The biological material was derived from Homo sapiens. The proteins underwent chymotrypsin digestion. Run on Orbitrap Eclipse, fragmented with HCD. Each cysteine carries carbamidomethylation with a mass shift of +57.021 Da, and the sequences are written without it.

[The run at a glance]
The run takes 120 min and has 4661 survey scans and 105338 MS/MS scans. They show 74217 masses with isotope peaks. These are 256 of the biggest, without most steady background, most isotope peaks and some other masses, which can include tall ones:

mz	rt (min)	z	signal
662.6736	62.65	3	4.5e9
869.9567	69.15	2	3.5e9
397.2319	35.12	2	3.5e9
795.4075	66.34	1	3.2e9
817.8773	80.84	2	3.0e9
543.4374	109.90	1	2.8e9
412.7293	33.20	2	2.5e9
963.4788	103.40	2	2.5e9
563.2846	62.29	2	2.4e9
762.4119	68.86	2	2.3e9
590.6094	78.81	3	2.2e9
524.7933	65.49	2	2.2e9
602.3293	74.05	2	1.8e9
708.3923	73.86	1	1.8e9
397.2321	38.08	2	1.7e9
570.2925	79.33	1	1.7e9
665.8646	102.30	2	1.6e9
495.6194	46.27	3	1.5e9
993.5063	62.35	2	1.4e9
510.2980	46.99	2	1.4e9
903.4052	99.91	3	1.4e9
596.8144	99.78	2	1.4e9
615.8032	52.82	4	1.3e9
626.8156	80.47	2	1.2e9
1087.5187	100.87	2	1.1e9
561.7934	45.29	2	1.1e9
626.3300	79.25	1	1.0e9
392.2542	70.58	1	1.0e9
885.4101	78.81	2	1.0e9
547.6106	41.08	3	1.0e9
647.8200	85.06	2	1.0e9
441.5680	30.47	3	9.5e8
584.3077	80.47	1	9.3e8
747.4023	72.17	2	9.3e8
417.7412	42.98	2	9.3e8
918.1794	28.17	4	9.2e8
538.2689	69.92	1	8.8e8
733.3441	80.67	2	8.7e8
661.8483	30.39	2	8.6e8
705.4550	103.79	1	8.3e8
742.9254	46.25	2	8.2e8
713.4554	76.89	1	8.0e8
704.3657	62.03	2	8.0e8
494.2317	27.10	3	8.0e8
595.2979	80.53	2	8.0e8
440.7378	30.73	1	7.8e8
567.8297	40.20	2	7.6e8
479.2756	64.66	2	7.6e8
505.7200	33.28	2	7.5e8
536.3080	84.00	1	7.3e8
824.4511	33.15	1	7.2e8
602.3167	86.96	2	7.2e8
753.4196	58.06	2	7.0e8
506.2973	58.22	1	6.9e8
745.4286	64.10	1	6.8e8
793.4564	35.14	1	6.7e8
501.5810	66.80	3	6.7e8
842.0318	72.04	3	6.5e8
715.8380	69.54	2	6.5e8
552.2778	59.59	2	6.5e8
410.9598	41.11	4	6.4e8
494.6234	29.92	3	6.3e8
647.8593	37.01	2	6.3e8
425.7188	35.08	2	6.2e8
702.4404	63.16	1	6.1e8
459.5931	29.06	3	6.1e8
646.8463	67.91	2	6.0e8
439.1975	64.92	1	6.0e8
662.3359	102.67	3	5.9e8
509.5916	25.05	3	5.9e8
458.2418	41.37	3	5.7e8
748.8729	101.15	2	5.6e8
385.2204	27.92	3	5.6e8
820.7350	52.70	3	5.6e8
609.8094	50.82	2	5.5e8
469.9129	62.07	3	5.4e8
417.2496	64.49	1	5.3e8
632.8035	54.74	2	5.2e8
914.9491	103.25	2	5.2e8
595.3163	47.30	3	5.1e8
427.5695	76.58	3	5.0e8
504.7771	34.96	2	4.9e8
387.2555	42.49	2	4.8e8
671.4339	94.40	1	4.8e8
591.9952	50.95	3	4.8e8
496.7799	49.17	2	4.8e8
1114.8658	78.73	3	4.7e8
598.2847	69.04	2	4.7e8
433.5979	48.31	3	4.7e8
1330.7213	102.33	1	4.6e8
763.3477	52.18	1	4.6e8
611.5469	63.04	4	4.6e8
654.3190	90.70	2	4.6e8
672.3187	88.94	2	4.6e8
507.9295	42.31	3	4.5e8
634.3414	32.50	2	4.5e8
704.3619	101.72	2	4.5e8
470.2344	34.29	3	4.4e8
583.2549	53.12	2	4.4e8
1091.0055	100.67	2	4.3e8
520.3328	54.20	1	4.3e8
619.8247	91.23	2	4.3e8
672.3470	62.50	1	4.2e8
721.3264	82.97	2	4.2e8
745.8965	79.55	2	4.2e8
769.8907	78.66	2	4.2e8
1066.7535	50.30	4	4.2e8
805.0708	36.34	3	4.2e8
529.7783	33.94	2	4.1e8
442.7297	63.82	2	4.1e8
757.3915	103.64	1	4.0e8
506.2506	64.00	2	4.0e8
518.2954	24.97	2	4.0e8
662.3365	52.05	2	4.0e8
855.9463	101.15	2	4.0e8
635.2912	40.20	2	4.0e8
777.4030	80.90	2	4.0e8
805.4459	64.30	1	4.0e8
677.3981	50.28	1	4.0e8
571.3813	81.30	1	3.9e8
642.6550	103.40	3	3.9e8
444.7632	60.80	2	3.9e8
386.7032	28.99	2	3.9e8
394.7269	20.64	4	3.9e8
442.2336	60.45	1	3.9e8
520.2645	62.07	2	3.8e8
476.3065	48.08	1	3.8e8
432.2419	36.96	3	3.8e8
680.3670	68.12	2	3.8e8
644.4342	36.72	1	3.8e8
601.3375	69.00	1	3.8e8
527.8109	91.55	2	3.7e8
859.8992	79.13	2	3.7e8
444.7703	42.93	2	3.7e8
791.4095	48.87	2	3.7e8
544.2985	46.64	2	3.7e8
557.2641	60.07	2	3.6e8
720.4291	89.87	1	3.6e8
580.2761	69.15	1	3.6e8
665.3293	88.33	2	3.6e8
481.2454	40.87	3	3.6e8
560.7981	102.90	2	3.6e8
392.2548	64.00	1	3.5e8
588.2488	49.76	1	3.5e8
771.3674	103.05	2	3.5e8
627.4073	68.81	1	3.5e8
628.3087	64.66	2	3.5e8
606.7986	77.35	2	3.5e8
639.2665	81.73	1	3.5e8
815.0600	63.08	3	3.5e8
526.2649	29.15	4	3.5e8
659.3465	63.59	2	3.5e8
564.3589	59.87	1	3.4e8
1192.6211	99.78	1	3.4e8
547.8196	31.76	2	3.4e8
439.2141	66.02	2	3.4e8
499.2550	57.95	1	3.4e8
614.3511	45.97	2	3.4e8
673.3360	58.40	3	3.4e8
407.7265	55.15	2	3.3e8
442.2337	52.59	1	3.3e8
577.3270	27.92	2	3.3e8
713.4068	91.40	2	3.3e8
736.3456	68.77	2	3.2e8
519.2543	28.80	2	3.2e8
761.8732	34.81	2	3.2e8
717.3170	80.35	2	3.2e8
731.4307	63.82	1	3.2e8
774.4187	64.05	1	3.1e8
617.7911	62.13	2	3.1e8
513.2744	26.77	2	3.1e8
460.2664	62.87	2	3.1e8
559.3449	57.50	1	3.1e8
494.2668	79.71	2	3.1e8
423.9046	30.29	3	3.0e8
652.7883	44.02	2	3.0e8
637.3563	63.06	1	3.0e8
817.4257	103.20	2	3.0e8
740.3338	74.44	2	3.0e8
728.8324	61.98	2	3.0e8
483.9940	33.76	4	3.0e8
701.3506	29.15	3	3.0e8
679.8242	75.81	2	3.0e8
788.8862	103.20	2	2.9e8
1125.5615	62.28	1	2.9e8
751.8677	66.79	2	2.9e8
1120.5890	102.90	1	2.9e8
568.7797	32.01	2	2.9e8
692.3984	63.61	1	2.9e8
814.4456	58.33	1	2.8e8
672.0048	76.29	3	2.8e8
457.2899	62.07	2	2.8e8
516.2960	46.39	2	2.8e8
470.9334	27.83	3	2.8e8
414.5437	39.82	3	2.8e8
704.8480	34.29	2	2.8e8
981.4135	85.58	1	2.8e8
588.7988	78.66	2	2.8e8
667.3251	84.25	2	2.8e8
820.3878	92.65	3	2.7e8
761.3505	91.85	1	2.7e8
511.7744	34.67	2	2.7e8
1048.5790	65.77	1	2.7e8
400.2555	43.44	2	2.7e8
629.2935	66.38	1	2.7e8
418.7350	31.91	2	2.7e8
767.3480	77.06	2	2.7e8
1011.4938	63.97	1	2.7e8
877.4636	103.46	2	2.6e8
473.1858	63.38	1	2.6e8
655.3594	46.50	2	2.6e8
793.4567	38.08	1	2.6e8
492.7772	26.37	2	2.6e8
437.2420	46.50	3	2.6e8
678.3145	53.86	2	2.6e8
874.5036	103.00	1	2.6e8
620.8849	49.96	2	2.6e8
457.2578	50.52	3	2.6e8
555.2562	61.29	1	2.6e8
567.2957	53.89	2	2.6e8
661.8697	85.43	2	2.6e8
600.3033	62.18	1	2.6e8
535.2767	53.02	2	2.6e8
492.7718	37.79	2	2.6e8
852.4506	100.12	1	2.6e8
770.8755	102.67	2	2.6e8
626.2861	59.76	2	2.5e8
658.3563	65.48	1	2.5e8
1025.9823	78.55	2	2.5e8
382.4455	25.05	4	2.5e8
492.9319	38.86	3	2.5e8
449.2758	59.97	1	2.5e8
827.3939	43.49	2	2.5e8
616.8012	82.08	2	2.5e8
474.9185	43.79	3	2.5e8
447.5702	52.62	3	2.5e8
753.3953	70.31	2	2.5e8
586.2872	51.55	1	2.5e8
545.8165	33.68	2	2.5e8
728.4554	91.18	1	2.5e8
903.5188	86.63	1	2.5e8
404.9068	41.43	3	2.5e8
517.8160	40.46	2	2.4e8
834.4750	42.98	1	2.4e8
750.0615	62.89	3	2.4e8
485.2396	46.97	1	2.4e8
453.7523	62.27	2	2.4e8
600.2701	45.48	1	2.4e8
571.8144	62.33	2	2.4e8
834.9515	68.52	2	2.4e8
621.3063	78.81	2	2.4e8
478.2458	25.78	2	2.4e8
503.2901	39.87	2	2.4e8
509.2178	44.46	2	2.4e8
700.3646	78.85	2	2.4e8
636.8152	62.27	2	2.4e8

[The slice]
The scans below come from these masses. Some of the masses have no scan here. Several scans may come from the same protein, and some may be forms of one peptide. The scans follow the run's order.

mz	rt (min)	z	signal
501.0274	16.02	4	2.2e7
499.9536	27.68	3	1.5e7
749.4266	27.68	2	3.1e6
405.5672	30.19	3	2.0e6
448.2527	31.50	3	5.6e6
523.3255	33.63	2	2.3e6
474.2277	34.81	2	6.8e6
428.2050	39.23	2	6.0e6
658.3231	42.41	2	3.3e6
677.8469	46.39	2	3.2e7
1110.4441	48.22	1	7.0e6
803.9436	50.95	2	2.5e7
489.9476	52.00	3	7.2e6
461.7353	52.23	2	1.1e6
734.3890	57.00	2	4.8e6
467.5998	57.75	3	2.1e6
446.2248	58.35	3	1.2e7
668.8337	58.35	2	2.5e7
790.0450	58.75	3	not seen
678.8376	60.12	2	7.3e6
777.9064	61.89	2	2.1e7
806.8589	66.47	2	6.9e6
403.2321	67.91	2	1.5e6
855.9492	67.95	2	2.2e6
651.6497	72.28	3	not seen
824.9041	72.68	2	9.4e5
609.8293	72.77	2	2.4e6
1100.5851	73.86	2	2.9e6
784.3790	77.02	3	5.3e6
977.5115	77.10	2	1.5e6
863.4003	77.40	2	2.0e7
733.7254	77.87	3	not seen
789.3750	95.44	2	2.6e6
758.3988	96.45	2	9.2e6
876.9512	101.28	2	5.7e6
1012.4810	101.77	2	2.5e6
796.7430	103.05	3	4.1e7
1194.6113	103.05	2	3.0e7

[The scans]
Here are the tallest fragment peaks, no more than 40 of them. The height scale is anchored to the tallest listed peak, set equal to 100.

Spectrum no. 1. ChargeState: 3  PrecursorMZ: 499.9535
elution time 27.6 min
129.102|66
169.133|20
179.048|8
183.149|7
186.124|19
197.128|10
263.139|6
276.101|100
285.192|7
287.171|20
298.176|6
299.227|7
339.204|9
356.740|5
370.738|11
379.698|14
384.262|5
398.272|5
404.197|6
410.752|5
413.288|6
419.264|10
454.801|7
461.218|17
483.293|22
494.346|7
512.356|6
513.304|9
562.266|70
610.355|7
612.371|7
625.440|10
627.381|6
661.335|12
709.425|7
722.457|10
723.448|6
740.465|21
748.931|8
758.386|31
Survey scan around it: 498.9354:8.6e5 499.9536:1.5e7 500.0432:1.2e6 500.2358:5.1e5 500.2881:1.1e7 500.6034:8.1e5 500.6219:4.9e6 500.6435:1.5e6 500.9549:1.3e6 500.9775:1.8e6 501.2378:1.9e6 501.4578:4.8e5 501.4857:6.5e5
Candidate: KVGKVIDPVTGKPC (99%)
From: Small ribosomal subunit protein uS17m (MRPS17, Q9Y2R5)
Identified fragments: 276.101 (y2); 562.266 (y5); 758.386 (y7); 483.293 (internal-PVTGK); 740.465 (b7); 169.133 (internal-PV-CO); 287.171 (internal-TGK); 186.124 (internal-GK); 461.218 (y4); 379.698 (y7(2+)); 661.335 (y6); 370.738 (b7(2+)); 625.440 (b6); 419.264 (b8(2+)); 722.457 (b7-H2O); 197.128 (internal-PV); 179.048 (y1); 285.192 (b3); 494.346 (b5-H2O); 404.197 (y3); 298.176 (internal-PVT); 413.288 (b4); 512.356 (b5); 410.752 (b8-NH3(2+)); 384.262 (internal-VGKV)

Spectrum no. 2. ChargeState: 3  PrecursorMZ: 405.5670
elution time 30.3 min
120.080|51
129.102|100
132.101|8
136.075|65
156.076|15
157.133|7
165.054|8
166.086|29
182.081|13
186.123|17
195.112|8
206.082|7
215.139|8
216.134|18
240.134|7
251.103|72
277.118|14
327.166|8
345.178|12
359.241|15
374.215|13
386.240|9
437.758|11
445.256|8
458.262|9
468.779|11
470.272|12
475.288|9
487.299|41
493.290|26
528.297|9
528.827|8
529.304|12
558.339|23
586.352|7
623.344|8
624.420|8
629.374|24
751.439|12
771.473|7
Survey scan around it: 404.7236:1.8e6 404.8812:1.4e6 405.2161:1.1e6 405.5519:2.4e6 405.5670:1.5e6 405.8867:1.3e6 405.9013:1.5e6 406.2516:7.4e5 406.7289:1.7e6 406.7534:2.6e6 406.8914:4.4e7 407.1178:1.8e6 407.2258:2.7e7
Candidate: SKELQAAQARL (99%)
From: Apolipoprotein E (APOE, P02649)
Identified fragments: 487.299 (y4); 629.374 (y6); 558.339 (y5); 216.134 (b2); 359.241 (y3); 345.178 (b3); 470.272 (y4-NH3); 458.262 (b4); 132.101 (y1); 327.166 (b3-H2O)

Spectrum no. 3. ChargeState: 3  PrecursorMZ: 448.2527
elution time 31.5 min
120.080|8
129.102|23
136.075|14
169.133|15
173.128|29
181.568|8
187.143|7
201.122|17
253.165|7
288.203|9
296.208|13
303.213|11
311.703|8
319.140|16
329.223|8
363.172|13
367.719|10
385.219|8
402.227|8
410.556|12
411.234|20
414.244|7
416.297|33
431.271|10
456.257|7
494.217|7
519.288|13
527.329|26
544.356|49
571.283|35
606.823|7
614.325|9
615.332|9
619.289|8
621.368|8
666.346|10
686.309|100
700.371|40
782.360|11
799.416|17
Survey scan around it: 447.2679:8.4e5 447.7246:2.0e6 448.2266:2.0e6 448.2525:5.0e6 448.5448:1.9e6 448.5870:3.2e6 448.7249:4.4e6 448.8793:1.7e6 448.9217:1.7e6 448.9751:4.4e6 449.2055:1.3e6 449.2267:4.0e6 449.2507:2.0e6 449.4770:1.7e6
Candidate: LRDADDLQKRL (99%)
From: Apolipoprotein E (APOE, P02649)
Identified fragments: 686.309 (b6); 544.356 (y4); 571.283 (b5); 416.297 (y3); 527.329 (y4-NH3); 410.556 (y10(3+)); 782.360 (b7-NH3); 288.203 (y2); 615.332 (y10(2+)); 329.223 (y5(2+)); 385.219 (b3); 253.165 (b2-NH3); 606.823 (y10-NH3(2+)); 456.257 (b4)

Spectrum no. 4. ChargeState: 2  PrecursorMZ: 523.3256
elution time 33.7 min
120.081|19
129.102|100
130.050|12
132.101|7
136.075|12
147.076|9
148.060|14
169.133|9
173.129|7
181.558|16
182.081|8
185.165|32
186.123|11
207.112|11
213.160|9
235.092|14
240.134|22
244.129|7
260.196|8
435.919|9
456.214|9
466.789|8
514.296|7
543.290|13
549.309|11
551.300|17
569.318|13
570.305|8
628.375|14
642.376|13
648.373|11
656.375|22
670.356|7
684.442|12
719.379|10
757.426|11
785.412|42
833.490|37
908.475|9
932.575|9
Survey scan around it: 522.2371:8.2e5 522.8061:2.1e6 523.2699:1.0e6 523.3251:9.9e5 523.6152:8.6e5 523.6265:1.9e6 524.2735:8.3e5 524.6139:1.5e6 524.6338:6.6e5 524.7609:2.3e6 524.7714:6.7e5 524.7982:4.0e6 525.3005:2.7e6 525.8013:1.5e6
Candidate: IVGKVIGTKM (75%)
From: Small ribosomal subunit protein uS17m (MRPS17, Q9Y2R5), if the peptide is right
Identified fragments: 833.490 (y8); 185.165 (a2); 549.309 (y5); 648.373 (y6); 213.160 (b2); 932.575 (y9); 466.789 (y9(2+))

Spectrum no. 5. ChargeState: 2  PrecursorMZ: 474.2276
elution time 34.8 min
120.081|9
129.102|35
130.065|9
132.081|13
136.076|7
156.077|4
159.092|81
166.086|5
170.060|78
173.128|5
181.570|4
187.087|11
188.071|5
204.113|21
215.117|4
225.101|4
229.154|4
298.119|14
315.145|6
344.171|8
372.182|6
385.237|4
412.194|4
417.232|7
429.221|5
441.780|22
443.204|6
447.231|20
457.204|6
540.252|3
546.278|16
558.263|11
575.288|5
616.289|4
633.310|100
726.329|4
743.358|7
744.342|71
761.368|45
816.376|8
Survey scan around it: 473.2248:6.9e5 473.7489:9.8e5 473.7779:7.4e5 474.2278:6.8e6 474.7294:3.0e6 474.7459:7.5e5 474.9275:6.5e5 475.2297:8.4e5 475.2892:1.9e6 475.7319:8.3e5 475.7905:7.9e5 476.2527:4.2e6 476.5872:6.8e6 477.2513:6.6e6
Candidate: WQSGQRW (99%)
From: Apolipoprotein E (APOE, P02649)
Identified fragments: 633.310 (y5); 159.092 (imm. W); 744.342 (y6-NH3); 761.368 (y6); 546.278 (y4); 298.119 (b2-NH3); 187.087 (y1-H2O); 344.171 (y2-NH3); 743.358 (b6); 315.145 (b2); 372.182 (b6(2+)); 429.221 (internal-SGQR); 616.289 (y5-NH3); 726.329 (b6-NH3)

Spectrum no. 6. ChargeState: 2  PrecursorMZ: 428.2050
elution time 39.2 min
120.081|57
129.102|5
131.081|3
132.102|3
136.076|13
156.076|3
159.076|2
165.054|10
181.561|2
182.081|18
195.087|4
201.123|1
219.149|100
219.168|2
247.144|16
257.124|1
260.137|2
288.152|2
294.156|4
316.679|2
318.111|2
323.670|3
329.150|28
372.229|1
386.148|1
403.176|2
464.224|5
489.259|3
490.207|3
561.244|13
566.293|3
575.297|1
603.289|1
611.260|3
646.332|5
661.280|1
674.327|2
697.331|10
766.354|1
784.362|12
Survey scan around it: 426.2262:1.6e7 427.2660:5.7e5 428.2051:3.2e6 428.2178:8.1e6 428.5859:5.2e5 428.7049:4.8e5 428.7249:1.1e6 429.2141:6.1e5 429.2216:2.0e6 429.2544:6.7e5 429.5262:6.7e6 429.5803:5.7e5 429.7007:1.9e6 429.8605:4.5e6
Candidate: ASMRDLY (99%)
From: Ras-related protein Rap-2b (RAP2B, P61225) (or a close relative)
Identified fragments: 182.081 (y1); 136.076 (imm. Y); 561.244 (b5); 784.362 (y6); 697.331 (y5); 646.332 (a6); 131.081 (a2); 566.293 (y4); 490.207 (internal-SMRD); 403.176 (internal-MRD); 674.327 (b6); 159.076 (b2); 766.354 (y6-H2O)

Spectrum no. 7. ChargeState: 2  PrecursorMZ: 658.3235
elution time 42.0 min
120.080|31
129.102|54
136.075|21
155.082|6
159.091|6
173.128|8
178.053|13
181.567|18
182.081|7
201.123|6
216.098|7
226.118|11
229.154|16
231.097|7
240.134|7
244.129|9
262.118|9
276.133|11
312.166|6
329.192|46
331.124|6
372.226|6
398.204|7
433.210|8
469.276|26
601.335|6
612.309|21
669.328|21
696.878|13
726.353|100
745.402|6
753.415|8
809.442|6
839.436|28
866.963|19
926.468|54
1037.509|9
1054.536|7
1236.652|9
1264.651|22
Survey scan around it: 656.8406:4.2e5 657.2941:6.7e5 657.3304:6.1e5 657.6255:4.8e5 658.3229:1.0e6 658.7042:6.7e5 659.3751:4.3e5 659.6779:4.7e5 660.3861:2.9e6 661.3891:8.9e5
Candidate: GGFQSLGGPGEPGR (99%)
From: Ankyrin repeat domain-containing protein 34A (ANKRD34A, Q69YU3)
Identified fragments: 726.353 (y8); 926.468 (y10); 329.192 (y3); 120.080 (imm. F); 839.436 (y9); 612.309 (y6); 669.328 (y7); 276.133 (internal-FQ); 1037.509 (y11-NH3); 262.118 (b3); 173.128 (internal-SL-CO); 1054.536 (y11); 216.098 (internal-QS); 312.166 (y3-NH3); 155.082 (internal-GP); 201.123 (internal-SL)

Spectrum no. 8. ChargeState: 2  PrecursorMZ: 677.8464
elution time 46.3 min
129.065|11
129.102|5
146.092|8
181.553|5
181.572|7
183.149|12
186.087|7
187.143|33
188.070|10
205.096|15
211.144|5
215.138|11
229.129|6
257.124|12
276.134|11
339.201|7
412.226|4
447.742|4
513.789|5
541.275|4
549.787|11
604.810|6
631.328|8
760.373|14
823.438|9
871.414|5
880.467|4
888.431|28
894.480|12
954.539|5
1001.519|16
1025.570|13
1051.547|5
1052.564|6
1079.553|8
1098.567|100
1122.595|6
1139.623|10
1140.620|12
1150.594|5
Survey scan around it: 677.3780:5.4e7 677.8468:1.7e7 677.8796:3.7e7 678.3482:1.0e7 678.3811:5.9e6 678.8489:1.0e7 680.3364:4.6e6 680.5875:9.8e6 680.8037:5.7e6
Candidate: AGQPLQERAQAW (99%)
From: Apolipoprotein E (APOE, P02649)
Identified fragments: 1098.567 (y9); 888.431 (y7); 1001.519 (y8); 205.096 (y1); 760.373 (y6); 257.124 (b3); 183.149 (internal-PL-CO); 549.787 (y9(2+)); 129.065 (b2); 276.134 (y2); 631.328 (y5); 1079.553 (b10); 186.087 (internal-GQ); 339.201 (internal-QPL); 604.810 (y10-H2O(2+)); 229.129 (a3); 1122.595 (a11); 871.414 (y7-NH3); 1150.594 (b11); 211.144 (internal-PL); 541.275 (y9-NH3(2+)); 880.467 (b8)

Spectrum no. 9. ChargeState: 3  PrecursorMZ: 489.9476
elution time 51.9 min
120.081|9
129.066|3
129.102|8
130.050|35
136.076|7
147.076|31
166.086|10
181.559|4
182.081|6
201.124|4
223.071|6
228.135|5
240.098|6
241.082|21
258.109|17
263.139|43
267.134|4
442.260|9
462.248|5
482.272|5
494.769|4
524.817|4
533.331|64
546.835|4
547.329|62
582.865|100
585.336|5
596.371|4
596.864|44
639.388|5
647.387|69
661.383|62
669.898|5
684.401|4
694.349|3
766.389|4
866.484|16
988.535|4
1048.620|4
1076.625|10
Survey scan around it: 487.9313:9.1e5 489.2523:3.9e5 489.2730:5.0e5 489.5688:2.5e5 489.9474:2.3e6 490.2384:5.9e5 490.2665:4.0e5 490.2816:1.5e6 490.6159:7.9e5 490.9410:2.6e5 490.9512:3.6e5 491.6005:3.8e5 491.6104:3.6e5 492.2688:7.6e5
Candidate: SAIRERLGPLVEQ (90%)
From: Apolipoprotein E (APOE, P02649)
Identified fragments: 547.329 (b10(2+)); 661.383 (b12(2+)); 596.864 (b11(2+)); 130.050 (y1-NH3); 147.076 (y1); 258.109 (y2-H2O); 866.484 (b8-NH3); 1076.625 (b10-NH3); 442.260 (b8(2+)); 482.272 (b9-NH3(2+)); 129.066 (y1-H2O)

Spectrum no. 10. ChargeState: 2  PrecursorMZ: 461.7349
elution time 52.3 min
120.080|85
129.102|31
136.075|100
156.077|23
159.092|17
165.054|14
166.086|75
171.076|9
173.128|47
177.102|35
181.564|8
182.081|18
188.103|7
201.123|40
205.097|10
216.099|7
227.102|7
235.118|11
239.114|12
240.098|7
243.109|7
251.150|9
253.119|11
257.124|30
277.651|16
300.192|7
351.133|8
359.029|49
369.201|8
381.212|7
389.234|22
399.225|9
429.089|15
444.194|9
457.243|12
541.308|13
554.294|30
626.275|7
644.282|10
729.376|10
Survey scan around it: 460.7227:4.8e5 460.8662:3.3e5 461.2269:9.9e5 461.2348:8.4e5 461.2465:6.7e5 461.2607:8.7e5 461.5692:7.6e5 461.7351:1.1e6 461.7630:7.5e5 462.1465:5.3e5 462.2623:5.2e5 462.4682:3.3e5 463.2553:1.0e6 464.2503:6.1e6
Candidate: SLVNQQSF (45%)
From: Ras-related protein Rap-2b (RAP2B, P61225) (or a close relative), if the peptide is right
Identified fragments: 120.080 (imm. F); 166.086 (y1); 173.128 (a2); 201.123 (b2); 253.119 (y2); 300.192 (b3)

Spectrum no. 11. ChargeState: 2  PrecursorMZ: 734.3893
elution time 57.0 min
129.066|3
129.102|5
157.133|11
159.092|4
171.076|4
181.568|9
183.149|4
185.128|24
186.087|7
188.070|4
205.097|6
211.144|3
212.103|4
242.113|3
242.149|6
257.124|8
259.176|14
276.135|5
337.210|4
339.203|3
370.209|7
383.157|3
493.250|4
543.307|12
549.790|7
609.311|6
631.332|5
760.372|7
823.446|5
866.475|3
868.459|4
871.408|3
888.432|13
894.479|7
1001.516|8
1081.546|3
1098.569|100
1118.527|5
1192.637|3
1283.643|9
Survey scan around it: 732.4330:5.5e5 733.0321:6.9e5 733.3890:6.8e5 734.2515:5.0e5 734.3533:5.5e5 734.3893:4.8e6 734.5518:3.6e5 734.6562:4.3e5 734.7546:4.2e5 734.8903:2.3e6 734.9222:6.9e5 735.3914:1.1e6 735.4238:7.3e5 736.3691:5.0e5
Compared with scan 8, the neutral mass is about 113.09 Da heavier. Shared peaks include scan 8's y1, y2, y5, y6, y7, y8, y9 and y9(2+). Moved by the same mass: that scan's b2 to 242.149 (b3 here), b3 to 370.209 (b4 here), b10 to 1192.637 (b11 here).
Candidate: LAGQPLQERAQAW (99%)
From: Apolipoprotein E (APOE, P02649)
Identified fragments: 1098.569 (y9); 185.128 (b2); 888.432 (y7); 157.133 (a2); 1283.643 (y11); 1001.516 (y8); 257.124 (internal-AGQ); 549.790 (y9(2+)); 186.087 (internal-GQ); 370.209 (b4); 760.372 (y6); 205.097 (y1); 242.149 (b3); 631.332 (y5); 276.135 (y2); 183.149 (internal-PL-CO); 159.092 (imm. W); 339.203 (internal-QPL); 1081.546 (y9-NH3); 1192.637 (b11); 871.408 (y7-NH3); 211.144 (internal-PL); 129.066 (internal-AG)

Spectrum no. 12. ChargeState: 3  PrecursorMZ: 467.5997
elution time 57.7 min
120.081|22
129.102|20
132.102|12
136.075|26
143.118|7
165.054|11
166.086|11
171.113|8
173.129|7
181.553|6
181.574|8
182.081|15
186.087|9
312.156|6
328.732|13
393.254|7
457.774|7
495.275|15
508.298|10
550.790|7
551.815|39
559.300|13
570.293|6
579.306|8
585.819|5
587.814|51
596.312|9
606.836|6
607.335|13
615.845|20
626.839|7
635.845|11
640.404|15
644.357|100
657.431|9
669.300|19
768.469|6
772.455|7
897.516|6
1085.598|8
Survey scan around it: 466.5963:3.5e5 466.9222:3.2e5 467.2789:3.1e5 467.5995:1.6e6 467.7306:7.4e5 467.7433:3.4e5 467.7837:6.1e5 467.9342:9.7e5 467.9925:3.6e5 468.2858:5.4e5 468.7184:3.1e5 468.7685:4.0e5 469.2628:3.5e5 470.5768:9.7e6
Candidate: LGQSTEELRVRL (99%)
From: Apolipoprotein E (APOE, P02649)
Identified fragments: 644.357 (y11(2+)); 551.815 (y9(2+)); 615.845 (y10(2+)); 607.335 (y10-NH3(2+)); 328.732 (y5(2+)); 132.102 (y1); 635.845 (y11-NH3(2+)); 508.298 (y8(2+)); 186.087 (internal-GQ); 1085.598 (y9-NH3); 171.113 (b2); 626.839 (b11-NH3(2+)); 143.118 (a2); 393.254 (y6(2+)); 457.774 (y7(2+)); 768.469 (y6-NH3); 897.516 (y7-NH3); 606.836 (y10-H2O(2+))

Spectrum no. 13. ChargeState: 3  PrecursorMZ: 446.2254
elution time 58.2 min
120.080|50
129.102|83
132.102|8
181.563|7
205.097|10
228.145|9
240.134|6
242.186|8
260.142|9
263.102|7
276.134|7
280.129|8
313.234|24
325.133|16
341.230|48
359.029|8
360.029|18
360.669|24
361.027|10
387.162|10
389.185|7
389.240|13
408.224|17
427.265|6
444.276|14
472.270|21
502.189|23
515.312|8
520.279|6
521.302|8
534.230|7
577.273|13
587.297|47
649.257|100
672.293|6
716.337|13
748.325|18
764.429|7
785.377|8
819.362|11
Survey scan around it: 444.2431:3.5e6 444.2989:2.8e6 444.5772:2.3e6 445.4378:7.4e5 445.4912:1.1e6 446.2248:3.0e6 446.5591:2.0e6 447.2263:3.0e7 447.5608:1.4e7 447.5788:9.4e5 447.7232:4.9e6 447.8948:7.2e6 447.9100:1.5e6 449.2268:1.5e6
Candidate: RALMDETMKEL (99%)
From: Apolipoprotein E (APOE, P02649)
Identified fragments: 341.230 (b3); 587.297 (b5); 313.234 (a3); 472.270 (b4); 444.276 (a4); 716.337 (b6); 389.240 (y3); 228.145 (b2); 132.102 (y1); 389.185 (internal-MKE); 520.279 (y4)

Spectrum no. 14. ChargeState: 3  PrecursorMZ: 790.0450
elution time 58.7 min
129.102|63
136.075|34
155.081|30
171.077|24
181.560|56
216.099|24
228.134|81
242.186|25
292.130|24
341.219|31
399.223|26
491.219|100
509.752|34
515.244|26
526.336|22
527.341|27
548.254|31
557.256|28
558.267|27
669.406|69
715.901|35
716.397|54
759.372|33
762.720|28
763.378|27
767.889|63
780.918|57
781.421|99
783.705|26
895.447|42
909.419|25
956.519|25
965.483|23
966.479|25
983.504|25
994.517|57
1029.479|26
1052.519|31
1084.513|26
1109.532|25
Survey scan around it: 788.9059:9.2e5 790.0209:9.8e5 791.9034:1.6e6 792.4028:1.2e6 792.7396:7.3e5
Candidate: QAAQARLGADM(ox)EDVCGRLVQY at M+1 (90%)
From: Apolipoprotein E (APOE, P02649)
Identified fragments: 994.517 (y8); 895.447 (y7); 136.075 (imm. Y); 1052.519 (y19-CH4SO(2+)); 783.705 (parent-H2O(3+)); 1084.513 (y19(2+)); 1029.479 (b19(2+)); 1109.532 (y9); 966.479 (b10-NH3+i); 292.130 (y2-H2O); 965.483 (b10-NH3)

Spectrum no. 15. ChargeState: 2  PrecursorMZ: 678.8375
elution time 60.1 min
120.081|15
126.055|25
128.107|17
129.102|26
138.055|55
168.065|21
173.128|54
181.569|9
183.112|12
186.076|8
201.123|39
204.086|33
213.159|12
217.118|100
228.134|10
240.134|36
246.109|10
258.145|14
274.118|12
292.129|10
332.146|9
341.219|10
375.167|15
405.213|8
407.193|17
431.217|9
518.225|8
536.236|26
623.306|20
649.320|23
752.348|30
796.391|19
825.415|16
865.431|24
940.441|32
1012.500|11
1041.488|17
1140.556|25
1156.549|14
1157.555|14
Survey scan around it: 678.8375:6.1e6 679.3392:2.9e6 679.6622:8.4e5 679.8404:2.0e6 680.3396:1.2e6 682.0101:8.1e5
Candidate: VTGSFIEKYDPT (99%)
From: Ras-related protein Rap-2b (RAP2B, P61225)
Identified fragments: 217.118 (y2); 173.128 (a2); 201.123 (b2); 240.134 (b3-H2O); 752.348 (y6); 536.236 (internal-EKYD); 1140.556 (b10); 865.431 (y7); 623.306 (y5); 407.193 (internal-KYD); 120.081 (imm. F); 1157.555 (y10+i); 1156.549 (y10); 258.145 (b3); 183.112 (b2-H2O); 274.118 (internal-GSF-H2O); 1012.500 (y8); 292.129 (internal-GSF); 246.109 (internal-TGS); 332.146 (y3); 405.213 (internal-GSFI)

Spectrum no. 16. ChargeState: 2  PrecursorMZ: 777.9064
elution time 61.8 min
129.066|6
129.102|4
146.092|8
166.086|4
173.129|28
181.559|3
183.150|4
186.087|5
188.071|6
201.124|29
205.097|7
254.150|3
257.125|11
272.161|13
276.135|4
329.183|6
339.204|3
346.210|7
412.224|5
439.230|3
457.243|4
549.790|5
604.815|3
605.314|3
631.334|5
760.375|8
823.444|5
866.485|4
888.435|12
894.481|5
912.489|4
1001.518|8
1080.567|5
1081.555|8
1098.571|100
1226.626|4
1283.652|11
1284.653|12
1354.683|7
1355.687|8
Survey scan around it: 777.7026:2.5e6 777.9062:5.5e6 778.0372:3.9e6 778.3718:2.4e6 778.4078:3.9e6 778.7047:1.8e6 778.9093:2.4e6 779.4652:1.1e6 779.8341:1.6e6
Against scan 11, this peptide measures about 87.03 Da heavier. The peaks in common include that scan's y2, y5, y6, y7, y8, y9, y9(2+) and y11. Moved by the same mass: scan 11's b2 to 272.161 (b3 here), b3 to 329.183 (b4 here), b4 to 457.243 (b5 here).
Candidate: SLAGQPLQERAQAW (99%)
From: Apolipoprotein E (APOE, P02649)
Identified fragments: 1098.571 (y9); 201.124 (b2); 173.129 (a2); 272.161 (b3); 1284.653 (y11+i); 888.435 (y7); 257.125 (internal-AGQ); 1283.652 (y11); 760.375 (y6); 1355.687 (y12+i); 1001.518 (y8); 205.097 (y1); 1354.683 (y12); 129.066 (internal-AG); 329.183 (b4); 631.334 (y5); 186.087 (internal-GQ); 549.790 (y9(2+)); 276.135 (y2); 457.243 (b5); 1226.626 (y10); 439.230 (b5-H2O); 339.204 (internal-QPL); 254.150 (b3-H2O); 605.314 (y10-H2O(2+)+i); 604.815 (y10-H2O(2+))

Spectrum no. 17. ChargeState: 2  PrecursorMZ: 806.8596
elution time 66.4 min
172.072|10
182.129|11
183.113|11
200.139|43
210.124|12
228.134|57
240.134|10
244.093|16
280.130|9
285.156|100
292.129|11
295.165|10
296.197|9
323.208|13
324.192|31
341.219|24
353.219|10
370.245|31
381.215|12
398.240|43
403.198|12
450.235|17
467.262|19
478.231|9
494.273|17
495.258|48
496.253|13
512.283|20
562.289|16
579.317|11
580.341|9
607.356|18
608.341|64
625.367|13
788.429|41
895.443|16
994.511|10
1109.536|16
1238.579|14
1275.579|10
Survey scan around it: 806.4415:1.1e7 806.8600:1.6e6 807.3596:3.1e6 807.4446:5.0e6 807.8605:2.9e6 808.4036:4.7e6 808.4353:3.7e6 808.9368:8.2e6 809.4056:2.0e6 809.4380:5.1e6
Candidate: GADMEDVCGRLVQY (90%)
From: Apolipoprotein E (APOE, P02649)
Identified fragments: 895.443 (y7); 1109.536 (y9); 244.093 (b3); 1238.579 (y10); 292.129 (y2-H2O); 994.511 (y8)

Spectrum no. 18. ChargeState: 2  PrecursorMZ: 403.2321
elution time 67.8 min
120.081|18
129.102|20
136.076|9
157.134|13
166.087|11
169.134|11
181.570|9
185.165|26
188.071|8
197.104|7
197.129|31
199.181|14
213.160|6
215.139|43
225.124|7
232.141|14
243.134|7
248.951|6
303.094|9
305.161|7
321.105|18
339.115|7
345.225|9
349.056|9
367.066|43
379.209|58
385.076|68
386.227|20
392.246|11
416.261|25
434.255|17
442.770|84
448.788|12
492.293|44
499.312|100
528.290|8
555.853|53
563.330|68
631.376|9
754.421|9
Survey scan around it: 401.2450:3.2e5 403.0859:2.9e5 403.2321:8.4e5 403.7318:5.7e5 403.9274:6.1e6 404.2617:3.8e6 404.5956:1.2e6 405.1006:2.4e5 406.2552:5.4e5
Candidate: ELAIGRF (40%) or ELALGRF (40%) or LEAIFGR (15%)
From: Apolipoprotein E (APOE, P02649) (or a close relative)
Identified fragments under the best match: 563.330 (y5); 379.209 (y3); 492.293 (y4); 215.139 (a2); 120.081 (imm. F); 166.087 (y1); 305.161 (y2-NH3); 243.134 (b2); 225.124 (b2-H2O)

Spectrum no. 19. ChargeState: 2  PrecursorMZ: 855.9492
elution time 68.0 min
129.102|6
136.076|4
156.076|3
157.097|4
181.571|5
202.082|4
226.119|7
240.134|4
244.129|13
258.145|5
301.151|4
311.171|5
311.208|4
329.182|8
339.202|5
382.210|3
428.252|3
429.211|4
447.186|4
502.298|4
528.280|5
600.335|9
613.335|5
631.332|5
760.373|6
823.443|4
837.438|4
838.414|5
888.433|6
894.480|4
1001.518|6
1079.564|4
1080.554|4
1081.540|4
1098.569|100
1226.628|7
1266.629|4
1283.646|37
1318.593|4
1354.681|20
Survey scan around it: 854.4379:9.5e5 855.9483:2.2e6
Relative to scan 16, this peptide measures about 156.09 Da heavier. Recurring here: scan 16's y5, y6, y7, y8, y9, y10, y11 and y12. Shifted by that mass: that scan's b3 to 428.252 (b5 here), b5 to 613.335 (b7 here).
Candidate: VGSLAGQPLQERAQAW (99%)
From: Apolipoprotein E (APOE, P02649)
Identified fragments: 1098.569 (y9); 1283.646 (y11); 1354.681 (y12); 244.129 (b3); 329.182 (internal-GSLA); 226.119 (b3-H2O); 1226.628 (y10); 1001.518 (y8); 760.373 (y6); 888.433 (y7); 129.102 (a2); 631.332 (y5); 339.202 (b4-H2O); 258.145 (internal-GSL); 613.335 (b7); 1081.540 (y9-NH3); 240.134 (internal-GSL-H2O); 1266.629 (y11-NH3); 157.097 (b2); 428.252 (b5)

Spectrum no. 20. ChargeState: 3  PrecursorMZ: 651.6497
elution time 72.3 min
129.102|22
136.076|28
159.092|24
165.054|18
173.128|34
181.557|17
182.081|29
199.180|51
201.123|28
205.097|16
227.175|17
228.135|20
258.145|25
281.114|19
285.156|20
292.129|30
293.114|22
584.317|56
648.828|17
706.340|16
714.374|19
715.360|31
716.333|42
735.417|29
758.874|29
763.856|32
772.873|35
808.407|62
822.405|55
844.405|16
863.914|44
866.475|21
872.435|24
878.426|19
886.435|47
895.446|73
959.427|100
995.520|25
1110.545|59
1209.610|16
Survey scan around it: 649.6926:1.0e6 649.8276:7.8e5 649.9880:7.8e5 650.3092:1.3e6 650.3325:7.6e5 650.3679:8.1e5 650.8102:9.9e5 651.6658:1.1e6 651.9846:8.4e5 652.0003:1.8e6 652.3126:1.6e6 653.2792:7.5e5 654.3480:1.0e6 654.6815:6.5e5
Candidate: ARLGADMEDVCGRLVQY (99%)
From: Apolipoprotein E (APOE, P02649)
Identified fragments: 959.427 (b9); 895.446 (y7); 584.317 (b6); 822.405 (b15(2+)); 886.435 (b16(2+)); 716.333 (b13(2+)); 772.873 (b14(2+)); 763.856 (b14-H2O(2+)); 715.360 (b7); 292.129 (y2-H2O); 182.081 (y1); 735.417 (y6); 136.076 (imm. Y); 293.114 (y2-NH3); 228.135 (internal-VQ); 878.426 (y7-NH3); 844.405 (b8)

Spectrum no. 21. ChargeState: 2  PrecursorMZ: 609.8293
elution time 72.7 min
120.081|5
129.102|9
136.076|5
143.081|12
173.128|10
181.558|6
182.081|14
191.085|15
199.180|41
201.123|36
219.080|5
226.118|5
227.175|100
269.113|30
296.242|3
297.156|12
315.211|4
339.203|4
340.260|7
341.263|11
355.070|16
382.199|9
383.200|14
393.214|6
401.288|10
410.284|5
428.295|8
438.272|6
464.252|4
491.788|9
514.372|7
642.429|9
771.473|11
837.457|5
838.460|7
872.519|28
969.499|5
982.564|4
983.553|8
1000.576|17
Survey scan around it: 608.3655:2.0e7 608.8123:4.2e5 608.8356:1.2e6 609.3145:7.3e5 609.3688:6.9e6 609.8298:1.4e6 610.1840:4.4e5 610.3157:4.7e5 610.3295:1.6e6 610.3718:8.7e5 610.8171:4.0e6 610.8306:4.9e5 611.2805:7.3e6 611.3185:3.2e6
Candidate: SMQTEQIRLL (99%)
From: Ankyrin repeat domain-containing protein 34A (ANKRD34A, Q69YU3)
Identified fragments: 227.175 (y2-H2O); 872.519 (y7); 1000.576 (y8); 191.085 (a2); 771.473 (y6); 401.288 (y3); 642.429 (y5); 491.788 (y8-H2O(2+)); 983.553 (y8-NH3); 514.372 (y4); 219.080 (b2); 982.564 (y8-H2O)

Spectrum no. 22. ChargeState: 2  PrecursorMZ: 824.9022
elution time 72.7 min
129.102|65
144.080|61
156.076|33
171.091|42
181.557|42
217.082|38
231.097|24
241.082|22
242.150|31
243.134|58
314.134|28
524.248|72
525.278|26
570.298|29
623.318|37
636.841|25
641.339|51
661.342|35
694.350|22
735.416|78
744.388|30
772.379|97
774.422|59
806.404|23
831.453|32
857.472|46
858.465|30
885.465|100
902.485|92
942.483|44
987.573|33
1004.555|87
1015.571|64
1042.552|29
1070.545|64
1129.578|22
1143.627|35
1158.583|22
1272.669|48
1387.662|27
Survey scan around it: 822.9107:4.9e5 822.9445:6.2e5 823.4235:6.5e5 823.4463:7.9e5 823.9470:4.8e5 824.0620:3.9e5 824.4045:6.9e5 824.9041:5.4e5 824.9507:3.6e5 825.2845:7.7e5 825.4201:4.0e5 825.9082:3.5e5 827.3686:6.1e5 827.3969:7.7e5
Candidate: RGEVQAMLGQSTEEL at M+1 (99%)
From: Apolipoprotein E (APOE, P02649)
Identified fragments: 885.465 (b8); 772.379 (b7); 1070.545 (b10); 243.134 (y2-H2O); 641.339 (b6); 857.472 (a8); 942.483 (b9); 744.388 (a7); 1042.552 (a10); 570.298 (b5); 1387.662 (b13)

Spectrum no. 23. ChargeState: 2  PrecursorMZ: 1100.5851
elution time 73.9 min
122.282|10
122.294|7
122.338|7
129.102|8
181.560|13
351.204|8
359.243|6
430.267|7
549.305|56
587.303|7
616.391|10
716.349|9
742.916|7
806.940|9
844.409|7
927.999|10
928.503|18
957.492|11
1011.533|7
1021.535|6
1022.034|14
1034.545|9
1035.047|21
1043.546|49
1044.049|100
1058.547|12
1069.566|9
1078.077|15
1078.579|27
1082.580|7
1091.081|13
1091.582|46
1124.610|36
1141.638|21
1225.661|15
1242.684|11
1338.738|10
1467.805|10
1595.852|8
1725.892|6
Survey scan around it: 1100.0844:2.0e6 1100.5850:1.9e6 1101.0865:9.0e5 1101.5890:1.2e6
Candidate: KSELEEQLTPVAEETRARL at M+1 (99%)
From: Apolipoprotein E (APOE, P02649)
Identified fragments: 1091.582 (parent-NH3(2+)); 1124.610 (y10-NH3); 1141.638 (y10); 1035.047 (b18(2+)+i); 928.503 (y16(2+)+i); 1225.661 (y11-NH3); 1091.081 (parent-H2O(2+)); 1058.547 (b9); 1242.684 (y11); 957.492 (b8); 1338.738 (y12-NH3); 616.391 (y5); 927.999 (y16(2+)); 1034.545 (b18(2+)); 806.940 (y14(2+)); 716.349 (b6); 1595.852 (y14-NH3); 587.303 (b5); 844.409 (b7); 359.243 (y3)

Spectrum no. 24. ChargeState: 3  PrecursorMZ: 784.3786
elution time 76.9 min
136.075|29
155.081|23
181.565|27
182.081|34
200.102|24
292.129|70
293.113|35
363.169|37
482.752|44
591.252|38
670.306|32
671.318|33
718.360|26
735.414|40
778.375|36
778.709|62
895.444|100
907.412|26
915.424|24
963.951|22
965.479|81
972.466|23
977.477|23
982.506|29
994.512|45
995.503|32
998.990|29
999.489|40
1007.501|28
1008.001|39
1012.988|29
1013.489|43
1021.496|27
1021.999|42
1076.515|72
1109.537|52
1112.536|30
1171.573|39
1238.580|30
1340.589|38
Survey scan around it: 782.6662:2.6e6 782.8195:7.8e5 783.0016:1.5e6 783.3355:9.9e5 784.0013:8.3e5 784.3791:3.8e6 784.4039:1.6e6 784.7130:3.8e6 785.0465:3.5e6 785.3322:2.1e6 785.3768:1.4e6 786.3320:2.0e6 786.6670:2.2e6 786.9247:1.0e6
Relative to scan 20, the neutral mass is about 398.19 Da heavier. The peaks in common include scan 20's y1, y6 and y7. Moved by the same mass, divided by the ion's charge: that scan's b6 to 982.506 (b10 here), b13(2+) to 915.424 (b17(2+) here), b15(2+) to 1021.496 (b19(2+) here).
Candidate: QAAQARLGADMEDVCGRLVQY (99%)
From: Apolipoprotein E (APOE, P02649)
Identified fragments: 895.444 (y7); 965.479 (b10-NH3); 1076.515 (y19(2+)); 292.129 (y2-H2O); 778.709 (parent-NH3(3+)); 1109.537 (y9); 994.512 (y8); 482.752 (b10-H2O(2+)); 1013.489 (b19-NH3(2+)+i); 1021.999 (b19(2+)+i); 735.414 (y6); 1340.589 (b13-NH3); 778.375 (parent-H2O(3+)); 293.113 (y2-NH3); 182.081 (y1); 670.306 (b13-H2O(2+)); 1238.580 (y10); 136.075 (imm. Y); 982.506 (b10); 1012.988 (b19-NH3(2+)); 1021.496 (b19(2+)); 200.102 (b2); 915.424 (b17(2+)); 977.477 (y8-NH3)

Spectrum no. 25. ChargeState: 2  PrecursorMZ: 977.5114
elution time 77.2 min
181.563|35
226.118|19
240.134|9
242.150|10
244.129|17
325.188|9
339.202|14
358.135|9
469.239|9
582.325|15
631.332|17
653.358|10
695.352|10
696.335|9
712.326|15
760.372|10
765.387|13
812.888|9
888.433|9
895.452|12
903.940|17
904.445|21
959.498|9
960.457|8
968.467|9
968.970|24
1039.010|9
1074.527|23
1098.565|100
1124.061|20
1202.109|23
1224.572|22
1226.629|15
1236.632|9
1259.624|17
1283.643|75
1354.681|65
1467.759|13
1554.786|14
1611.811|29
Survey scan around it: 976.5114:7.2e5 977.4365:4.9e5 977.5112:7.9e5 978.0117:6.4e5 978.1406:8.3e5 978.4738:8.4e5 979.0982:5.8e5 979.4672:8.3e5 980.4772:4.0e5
Compared with scan 19, the neutral mass is about 243.12 Da heavier. Recurring here: scan 19's y5, y6, y7, y9, y10, y11 and y12.
Candidate: AATVGSLAGQPLQERAQAW (99%)
From: Apolipoprotein E (APOE, P02649)
Identified fragments: 1098.565 (y9); 1283.643 (y11); 1354.681 (y12); 1611.811 (y15); 226.118 (b3-H2O); 244.129 (b3); 631.332 (y5); 582.325 (b7-H2O); 1226.629 (y10); 339.202 (internal-QPL); 1554.786 (y14); 1467.759 (y13); 242.150 (internal-LQ); 760.372 (y6); 653.358 (b8-H2O); 469.239 (b6-H2O); 325.188 (b4-H2O); 888.433 (y7)

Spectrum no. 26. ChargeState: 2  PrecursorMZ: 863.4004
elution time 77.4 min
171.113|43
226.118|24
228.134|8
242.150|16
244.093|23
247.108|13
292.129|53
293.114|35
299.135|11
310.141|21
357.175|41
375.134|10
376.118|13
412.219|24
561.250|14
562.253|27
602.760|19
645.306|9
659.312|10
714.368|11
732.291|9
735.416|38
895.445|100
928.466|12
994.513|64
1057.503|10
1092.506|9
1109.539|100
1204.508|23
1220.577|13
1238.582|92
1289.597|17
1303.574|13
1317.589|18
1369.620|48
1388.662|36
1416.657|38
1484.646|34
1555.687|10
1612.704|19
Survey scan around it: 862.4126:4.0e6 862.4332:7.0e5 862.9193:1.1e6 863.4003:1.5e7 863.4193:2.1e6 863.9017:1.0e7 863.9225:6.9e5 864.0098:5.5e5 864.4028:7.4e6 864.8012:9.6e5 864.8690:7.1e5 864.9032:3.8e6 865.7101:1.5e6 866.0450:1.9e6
Compared with scan 17, the neutral mass is about 113.08 Da heavier. The peaks in common include that scan's y7, y8, y9 and y10. Shifted by that mass: that scan's b3 to 357.175 (b4 here).
Candidate: LGADMEDVCGRLVQY (99%)
From: Apolipoprotein E (APOE, P02649)
Identified fragments: 895.445 (y7); 1109.539 (y9); 1238.582 (y10); 994.513 (y8); 292.129 (y2-H2O); 1369.620 (y11); 171.113 (b2); 357.175 (b4); 1416.657 (b13); 735.416 (y6); 1388.662 (a13); 293.114 (y2-NH3); 1484.646 (y12); 244.093 (internal-GAD); 1204.508 (b11); 310.141 (y2); 1612.704 (y14); 602.760 (b11(2+)); 1317.589 (b12); 1289.597 (a12); 242.150 (b3); 1220.577 (y10-H2O); 376.118 (internal-DME); 375.134 (internal-DVC); 1555.687 (y13); 732.291 (b7); 1092.506 (y9-NH3); 228.134 (internal-VQ)

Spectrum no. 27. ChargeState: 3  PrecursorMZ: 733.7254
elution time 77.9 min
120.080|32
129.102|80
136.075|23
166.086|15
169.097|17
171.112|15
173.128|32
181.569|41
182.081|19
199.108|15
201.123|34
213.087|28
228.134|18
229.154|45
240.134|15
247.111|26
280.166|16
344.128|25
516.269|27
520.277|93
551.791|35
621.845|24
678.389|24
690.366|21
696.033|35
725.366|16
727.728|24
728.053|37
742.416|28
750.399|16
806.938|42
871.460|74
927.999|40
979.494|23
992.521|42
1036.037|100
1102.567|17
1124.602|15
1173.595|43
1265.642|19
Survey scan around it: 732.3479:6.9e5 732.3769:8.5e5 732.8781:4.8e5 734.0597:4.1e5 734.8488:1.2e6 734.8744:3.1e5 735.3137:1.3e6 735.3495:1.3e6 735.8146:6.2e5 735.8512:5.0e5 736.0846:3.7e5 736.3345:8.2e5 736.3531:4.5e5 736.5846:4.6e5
Candidate: KSELEEQLTPVAEETRARL (90%)
From: Apolipoprotein E (APOE, P02649)
Identified fragments: 1036.037 (y18(2+)); 871.460 (y15(2+)); 806.938 (y14(2+)); 992.521 (y17(2+)); 927.999 (y16(2+)); 728.053 (parent-NH3(3+)); 742.416 (y13(2+)); 621.845 (y11(2+)); 678.389 (y12(2+)); 727.728 (parent-H2O(3+)); 1124.602 (y10-NH3); 199.108 (b2-NH3)

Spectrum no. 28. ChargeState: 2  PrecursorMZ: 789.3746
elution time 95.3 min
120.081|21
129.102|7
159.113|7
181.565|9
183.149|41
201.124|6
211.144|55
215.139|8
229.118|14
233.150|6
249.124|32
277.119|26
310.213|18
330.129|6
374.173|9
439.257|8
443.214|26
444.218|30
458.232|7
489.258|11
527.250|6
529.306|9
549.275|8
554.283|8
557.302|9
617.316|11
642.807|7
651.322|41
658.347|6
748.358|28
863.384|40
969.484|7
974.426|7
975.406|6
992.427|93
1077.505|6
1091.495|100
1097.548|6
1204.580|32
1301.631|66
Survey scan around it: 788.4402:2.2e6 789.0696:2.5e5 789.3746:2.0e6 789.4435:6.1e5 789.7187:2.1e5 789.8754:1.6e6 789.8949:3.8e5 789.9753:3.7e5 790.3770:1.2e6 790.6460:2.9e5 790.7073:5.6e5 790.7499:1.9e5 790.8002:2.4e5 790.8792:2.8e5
Candidate: FEPLVEDMQRQW (99%)
From: Apolipoprotein E (APOE, P02649)
Identified fragments: 1091.495 (y8); 992.427 (y7); 1301.631 (y10); 211.144 (internal-PL); 651.322 (y10(2+)); 183.149 (internal-PL-CO); 863.384 (y6); 249.124 (a2); 1204.580 (y9); 748.358 (y5); 277.119 (b2); 120.081 (imm. F); 310.213 (internal-PLV); 229.118 (internal-VE); 489.258 (y3); 617.316 (y4); 374.173 (b3); 554.283 (internal-PLVED); 439.257 (internal-EPLV); 642.807 (y10-NH3(2+)); 975.406 (y7-NH3); 201.124 (internal-VE-CO)

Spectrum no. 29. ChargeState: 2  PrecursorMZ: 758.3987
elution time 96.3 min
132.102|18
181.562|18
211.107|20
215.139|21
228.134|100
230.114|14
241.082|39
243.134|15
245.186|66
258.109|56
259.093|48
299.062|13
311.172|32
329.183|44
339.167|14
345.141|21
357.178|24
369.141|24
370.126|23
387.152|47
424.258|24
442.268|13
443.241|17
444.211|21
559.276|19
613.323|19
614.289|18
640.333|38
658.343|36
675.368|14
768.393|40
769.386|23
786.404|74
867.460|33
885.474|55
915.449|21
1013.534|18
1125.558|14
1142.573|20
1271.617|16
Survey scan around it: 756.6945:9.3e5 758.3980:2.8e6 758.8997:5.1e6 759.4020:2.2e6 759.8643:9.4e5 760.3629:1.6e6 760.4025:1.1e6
Candidate: VQTLSEQVQEELL (99%)
From: Apolipoprotein E (APOE, P02649)
Identified fragments: 228.134 (b2); 786.404 (b7); 245.186 (y2); 258.109 (internal-EQ); 885.474 (b8); 259.093 (internal-EE); 387.152 (internal-QEE); 329.183 (b3); 768.393 (b7-H2O); 241.082 (internal-EE-H2O); 640.333 (b6-H2O); 658.343 (b6); 867.460 (b8-H2O); 311.172 (b3-H2O); 369.141 (internal-QEE-H2O); 424.258 (b4-H2O); 357.178 (internal-EQV); 215.139 (internal-TL); 345.141 (internal-SEQ); 444.211 (internal-SEQV); 211.107 (b2-NH3); 1142.573 (b10); 613.323 (y5-H2O); 132.102 (y1); 1013.534 (b9); 1271.617 (b11); 243.134 (internal-EL); 1125.558 (b10-NH3); 230.114 (internal-QT); 339.167 (internal-EQV-H2O); 442.268 (b4)

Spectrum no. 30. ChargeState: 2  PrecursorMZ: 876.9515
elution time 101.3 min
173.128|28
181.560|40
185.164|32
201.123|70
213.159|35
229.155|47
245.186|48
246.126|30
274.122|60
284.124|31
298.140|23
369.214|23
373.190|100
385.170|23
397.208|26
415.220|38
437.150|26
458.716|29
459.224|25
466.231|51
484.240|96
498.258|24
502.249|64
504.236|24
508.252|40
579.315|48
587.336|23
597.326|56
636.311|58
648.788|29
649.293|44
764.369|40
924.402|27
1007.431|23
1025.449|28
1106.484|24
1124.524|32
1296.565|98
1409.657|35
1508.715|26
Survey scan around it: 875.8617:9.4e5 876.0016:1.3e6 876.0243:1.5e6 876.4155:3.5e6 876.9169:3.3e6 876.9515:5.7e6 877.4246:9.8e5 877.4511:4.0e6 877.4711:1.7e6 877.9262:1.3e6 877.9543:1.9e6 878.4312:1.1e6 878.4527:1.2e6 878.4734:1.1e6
Candidate: AHDALQQCTVGDIVLL (99%)
From: Small ribosomal subunit protein uS17m (MRPS17, Q9Y2R5)
Identified fragments: 1296.565 (b12); 636.311 (b6); 245.186 (y2); 649.293 (b12(2+)+i); 508.252 (b5); 764.369 (b7); 1409.657 (b13); 1124.524 (b10); 648.788 (b12(2+)); 1025.449 (b9); 924.402 (b8); 1508.715 (b14); 1007.431 (b9-H2O)

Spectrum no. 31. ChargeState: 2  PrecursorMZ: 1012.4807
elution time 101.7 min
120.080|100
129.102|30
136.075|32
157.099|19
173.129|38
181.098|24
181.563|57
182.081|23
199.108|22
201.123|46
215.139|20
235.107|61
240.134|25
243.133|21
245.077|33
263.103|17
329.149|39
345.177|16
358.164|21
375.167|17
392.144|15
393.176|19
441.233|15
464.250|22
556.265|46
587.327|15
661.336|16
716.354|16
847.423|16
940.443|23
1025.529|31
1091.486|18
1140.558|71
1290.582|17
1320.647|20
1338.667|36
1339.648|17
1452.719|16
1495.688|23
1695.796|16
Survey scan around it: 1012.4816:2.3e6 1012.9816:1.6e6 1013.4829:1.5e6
Against scan 15, the neutral mass is about 667.29 Da heavier. Recurring here: scan 15's b2 and b10. Moved by the same mass: scan 15's y5 to 1290.582 (y10 here).
Candidate: VTGSFIEKYDPTIEDFY (99%)
From: Ras-related protein Rap-2b (RAP2B, P61225)
Identified fragments: 120.080 (imm. F); 1140.558 (b10); 235.107 (internal-SF); 556.265 (internal-PTIED); 201.123 (b2); 329.149 (y2); 173.129 (a2); 1338.667 (b12); 245.077 (internal-ED); 136.075 (imm. Y); 1025.529 (b9); 240.134 (b3-H2O); 181.098 (internal-PT-H2O); 182.081 (y1); 199.108 (internal-PT); 243.133 (internal-IE); 215.139 (internal-TI); 1320.647 (b12-H2O); 393.176 (internal-TGSF); 263.103 (internal-DF); 1290.582 (y10); 1695.796 (b15); 345.177 (b4); 716.354 (b7-H2O); 441.233 (internal-PTIE); 392.144 (internal-EDF)

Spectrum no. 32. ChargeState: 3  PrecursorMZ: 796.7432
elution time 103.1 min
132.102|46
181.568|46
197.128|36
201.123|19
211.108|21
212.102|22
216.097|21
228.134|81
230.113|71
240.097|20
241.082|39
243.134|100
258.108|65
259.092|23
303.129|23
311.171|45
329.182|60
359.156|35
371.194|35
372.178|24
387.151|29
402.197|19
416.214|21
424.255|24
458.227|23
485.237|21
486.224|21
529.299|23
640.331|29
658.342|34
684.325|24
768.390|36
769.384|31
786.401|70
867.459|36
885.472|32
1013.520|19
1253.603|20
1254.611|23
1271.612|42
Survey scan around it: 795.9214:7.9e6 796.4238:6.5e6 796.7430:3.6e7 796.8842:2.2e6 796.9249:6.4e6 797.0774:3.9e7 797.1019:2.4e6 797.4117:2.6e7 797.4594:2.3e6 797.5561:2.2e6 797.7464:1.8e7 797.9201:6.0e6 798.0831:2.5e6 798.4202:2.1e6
Relative to scan 29, this peptide measures about 872.42 Da heavier. Recurring here: that scan's b2, b3, b6, b7, b8, b9, b11 and y1.
Candidate: VQTLSEQVQEELLSSQVTQEL (90%)
From: Apolipoprotein E (APOE, P02649)
Identified fragments: 243.134 (y2-H2O); 228.134 (b2); 230.113 (internal-QT); 786.401 (b7); 258.108 (internal-EQ); 329.182 (b3); 132.102 (y1); 311.171 (b3-H2O); 1271.612 (b11); 241.082 (internal-EE-H2O); 867.459 (b8-H2O); 768.390 (b7-H2O); 371.194 (y3-H2O); 359.156 (internal-TQE); 658.342 (b6); 885.472 (b8); 769.384 (b7-NH3); 640.331 (b6-H2O); 387.151 (internal-QEE); 424.255 (b4-H2O); 372.178 (y3-NH3); 529.299 (b5); 458.227 (internal-LSEQ); 303.129 (internal-SSQ); 259.092 (internal-EE); 1254.611 (b11-H2O+i); 212.102 (internal-QT-H2O); 485.237 (internal-EQVQ); 216.097 (internal-SQ); 211.108 (b2-NH3); 416.214 (internal-LSSQ); 1253.603 (b11-H2O); 240.097 (internal-EQ-H2O); 1013.520 (b9); 402.197 (internal-SSQV); 201.123 (internal-LS)

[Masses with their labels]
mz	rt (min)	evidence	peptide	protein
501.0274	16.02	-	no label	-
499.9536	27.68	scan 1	KVGKVIDPVTGKPC	MRPS17
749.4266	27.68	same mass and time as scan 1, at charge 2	KVGKVIDPVTGKPC	MRPS17
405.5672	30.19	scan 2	SKELQAAQARL	APOE
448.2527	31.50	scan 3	LRDADDLQKRL	APOE
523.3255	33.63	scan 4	IVGKVIGTKM (uncertain)	MRPS17, if the peptide is right
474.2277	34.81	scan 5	WQSGQRW	APOE
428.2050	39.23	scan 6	ASMRDLY	RAP2B (or a close relative)
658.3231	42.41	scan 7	GGFQSLGGPGEPGR	ANKRD34A
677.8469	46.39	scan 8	AGQPLQERAQAW	APOE
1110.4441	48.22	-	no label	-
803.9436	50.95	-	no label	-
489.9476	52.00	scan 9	SAIRERLGPLVEQ	APOE
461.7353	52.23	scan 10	SLVNQQSF (only a guess)	RAP2B (or a close relative), if the peptide is right
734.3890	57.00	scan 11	LAGQPLQERAQAW	APOE
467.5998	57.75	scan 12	LGQSTEELRVRL	APOE
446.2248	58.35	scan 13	RALMDETMKEL	APOE
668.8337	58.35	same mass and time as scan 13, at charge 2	RALMDETMKEL	APOE
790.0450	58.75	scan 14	QAAQARLGADM(ox)EDVCGRLVQY at M+1	APOE
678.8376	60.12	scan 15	VTGSFIEKYDPT	RAP2B
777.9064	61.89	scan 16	SLAGQPLQERAQAW	APOE
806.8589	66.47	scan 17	GADMEDVCGRLVQY	APOE
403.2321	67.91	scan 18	ELAIGRF (I or L uncertain)	APOE (or a close relative)
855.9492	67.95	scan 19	VGSLAGQPLQERAQAW	APOE
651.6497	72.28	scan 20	ARLGADMEDVCGRLVQY	APOE
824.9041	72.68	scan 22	RGEVQAMLGQSTEEL at M+1	APOE
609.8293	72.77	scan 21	SMQTEQIRLL	ANKRD34A
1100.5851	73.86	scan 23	KSELEEQLTPVAEETRARL at M+1	APOE
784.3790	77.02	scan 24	QAAQARLGADMEDVCGRLVQY	APOE
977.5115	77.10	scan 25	AATVGSLAGQPLQERAQAW	APOE
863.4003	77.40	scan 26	LGADMEDVCGRLVQY	APOE
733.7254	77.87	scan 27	KSELEEQLTPVAEETRARL	APOE
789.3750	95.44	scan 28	FEPLVEDMQRQW	APOE
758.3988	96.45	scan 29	VQTLSEQVQEELL	APOE
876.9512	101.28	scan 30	AHDALQQCTVGDIVLL	MRPS17
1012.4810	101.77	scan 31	VTGSFIEKYDPTIEDFY	RAP2B
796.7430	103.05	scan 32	VQTLSEQVQEELLSSQVTQEL	APOE
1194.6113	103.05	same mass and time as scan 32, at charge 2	VQTLSEQVQEELLSSQVTQEL	APOE

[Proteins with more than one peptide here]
- Scans 1 and 30: 2 peptides of Small ribosomal subunit protein uS17m (MRPS17, Q9Y2R5). These scans cover residues 51-66 and 87-100 of its 130 residues. Scan 4 may belong here too.
- Scans 2, 3, 5, 8, 9, 11, 12, 13, 14, 16, 17, 18, 19, 20, 22, 23, 24, 25, 26, 27, 28, 29 and 32: 21 peptides of Apolipoprotein E (APOE, P02649). These scans cover residues 38-51, 58-89, 93-155, 167-177, 193-205, 210-228 and 283-294 of its 317 residues. 1 of the peptides could also come from a close relative.
- Scans 6, 15 and 31: 3 peptides of Ras-related protein Rap-2b (RAP2B, P61225). These scans cover residues 24-40 and 65-71 of its 183 residues. 1 of the peptides could also come from a close relative. Scan 10 may belong here too.
- Scans 7 and 21: 2 peptides of Ankyrin repeat domain-containing protein 34A (ANKRD34A, Q69YU3). These scans cover residues 473-496 of its 496 residues.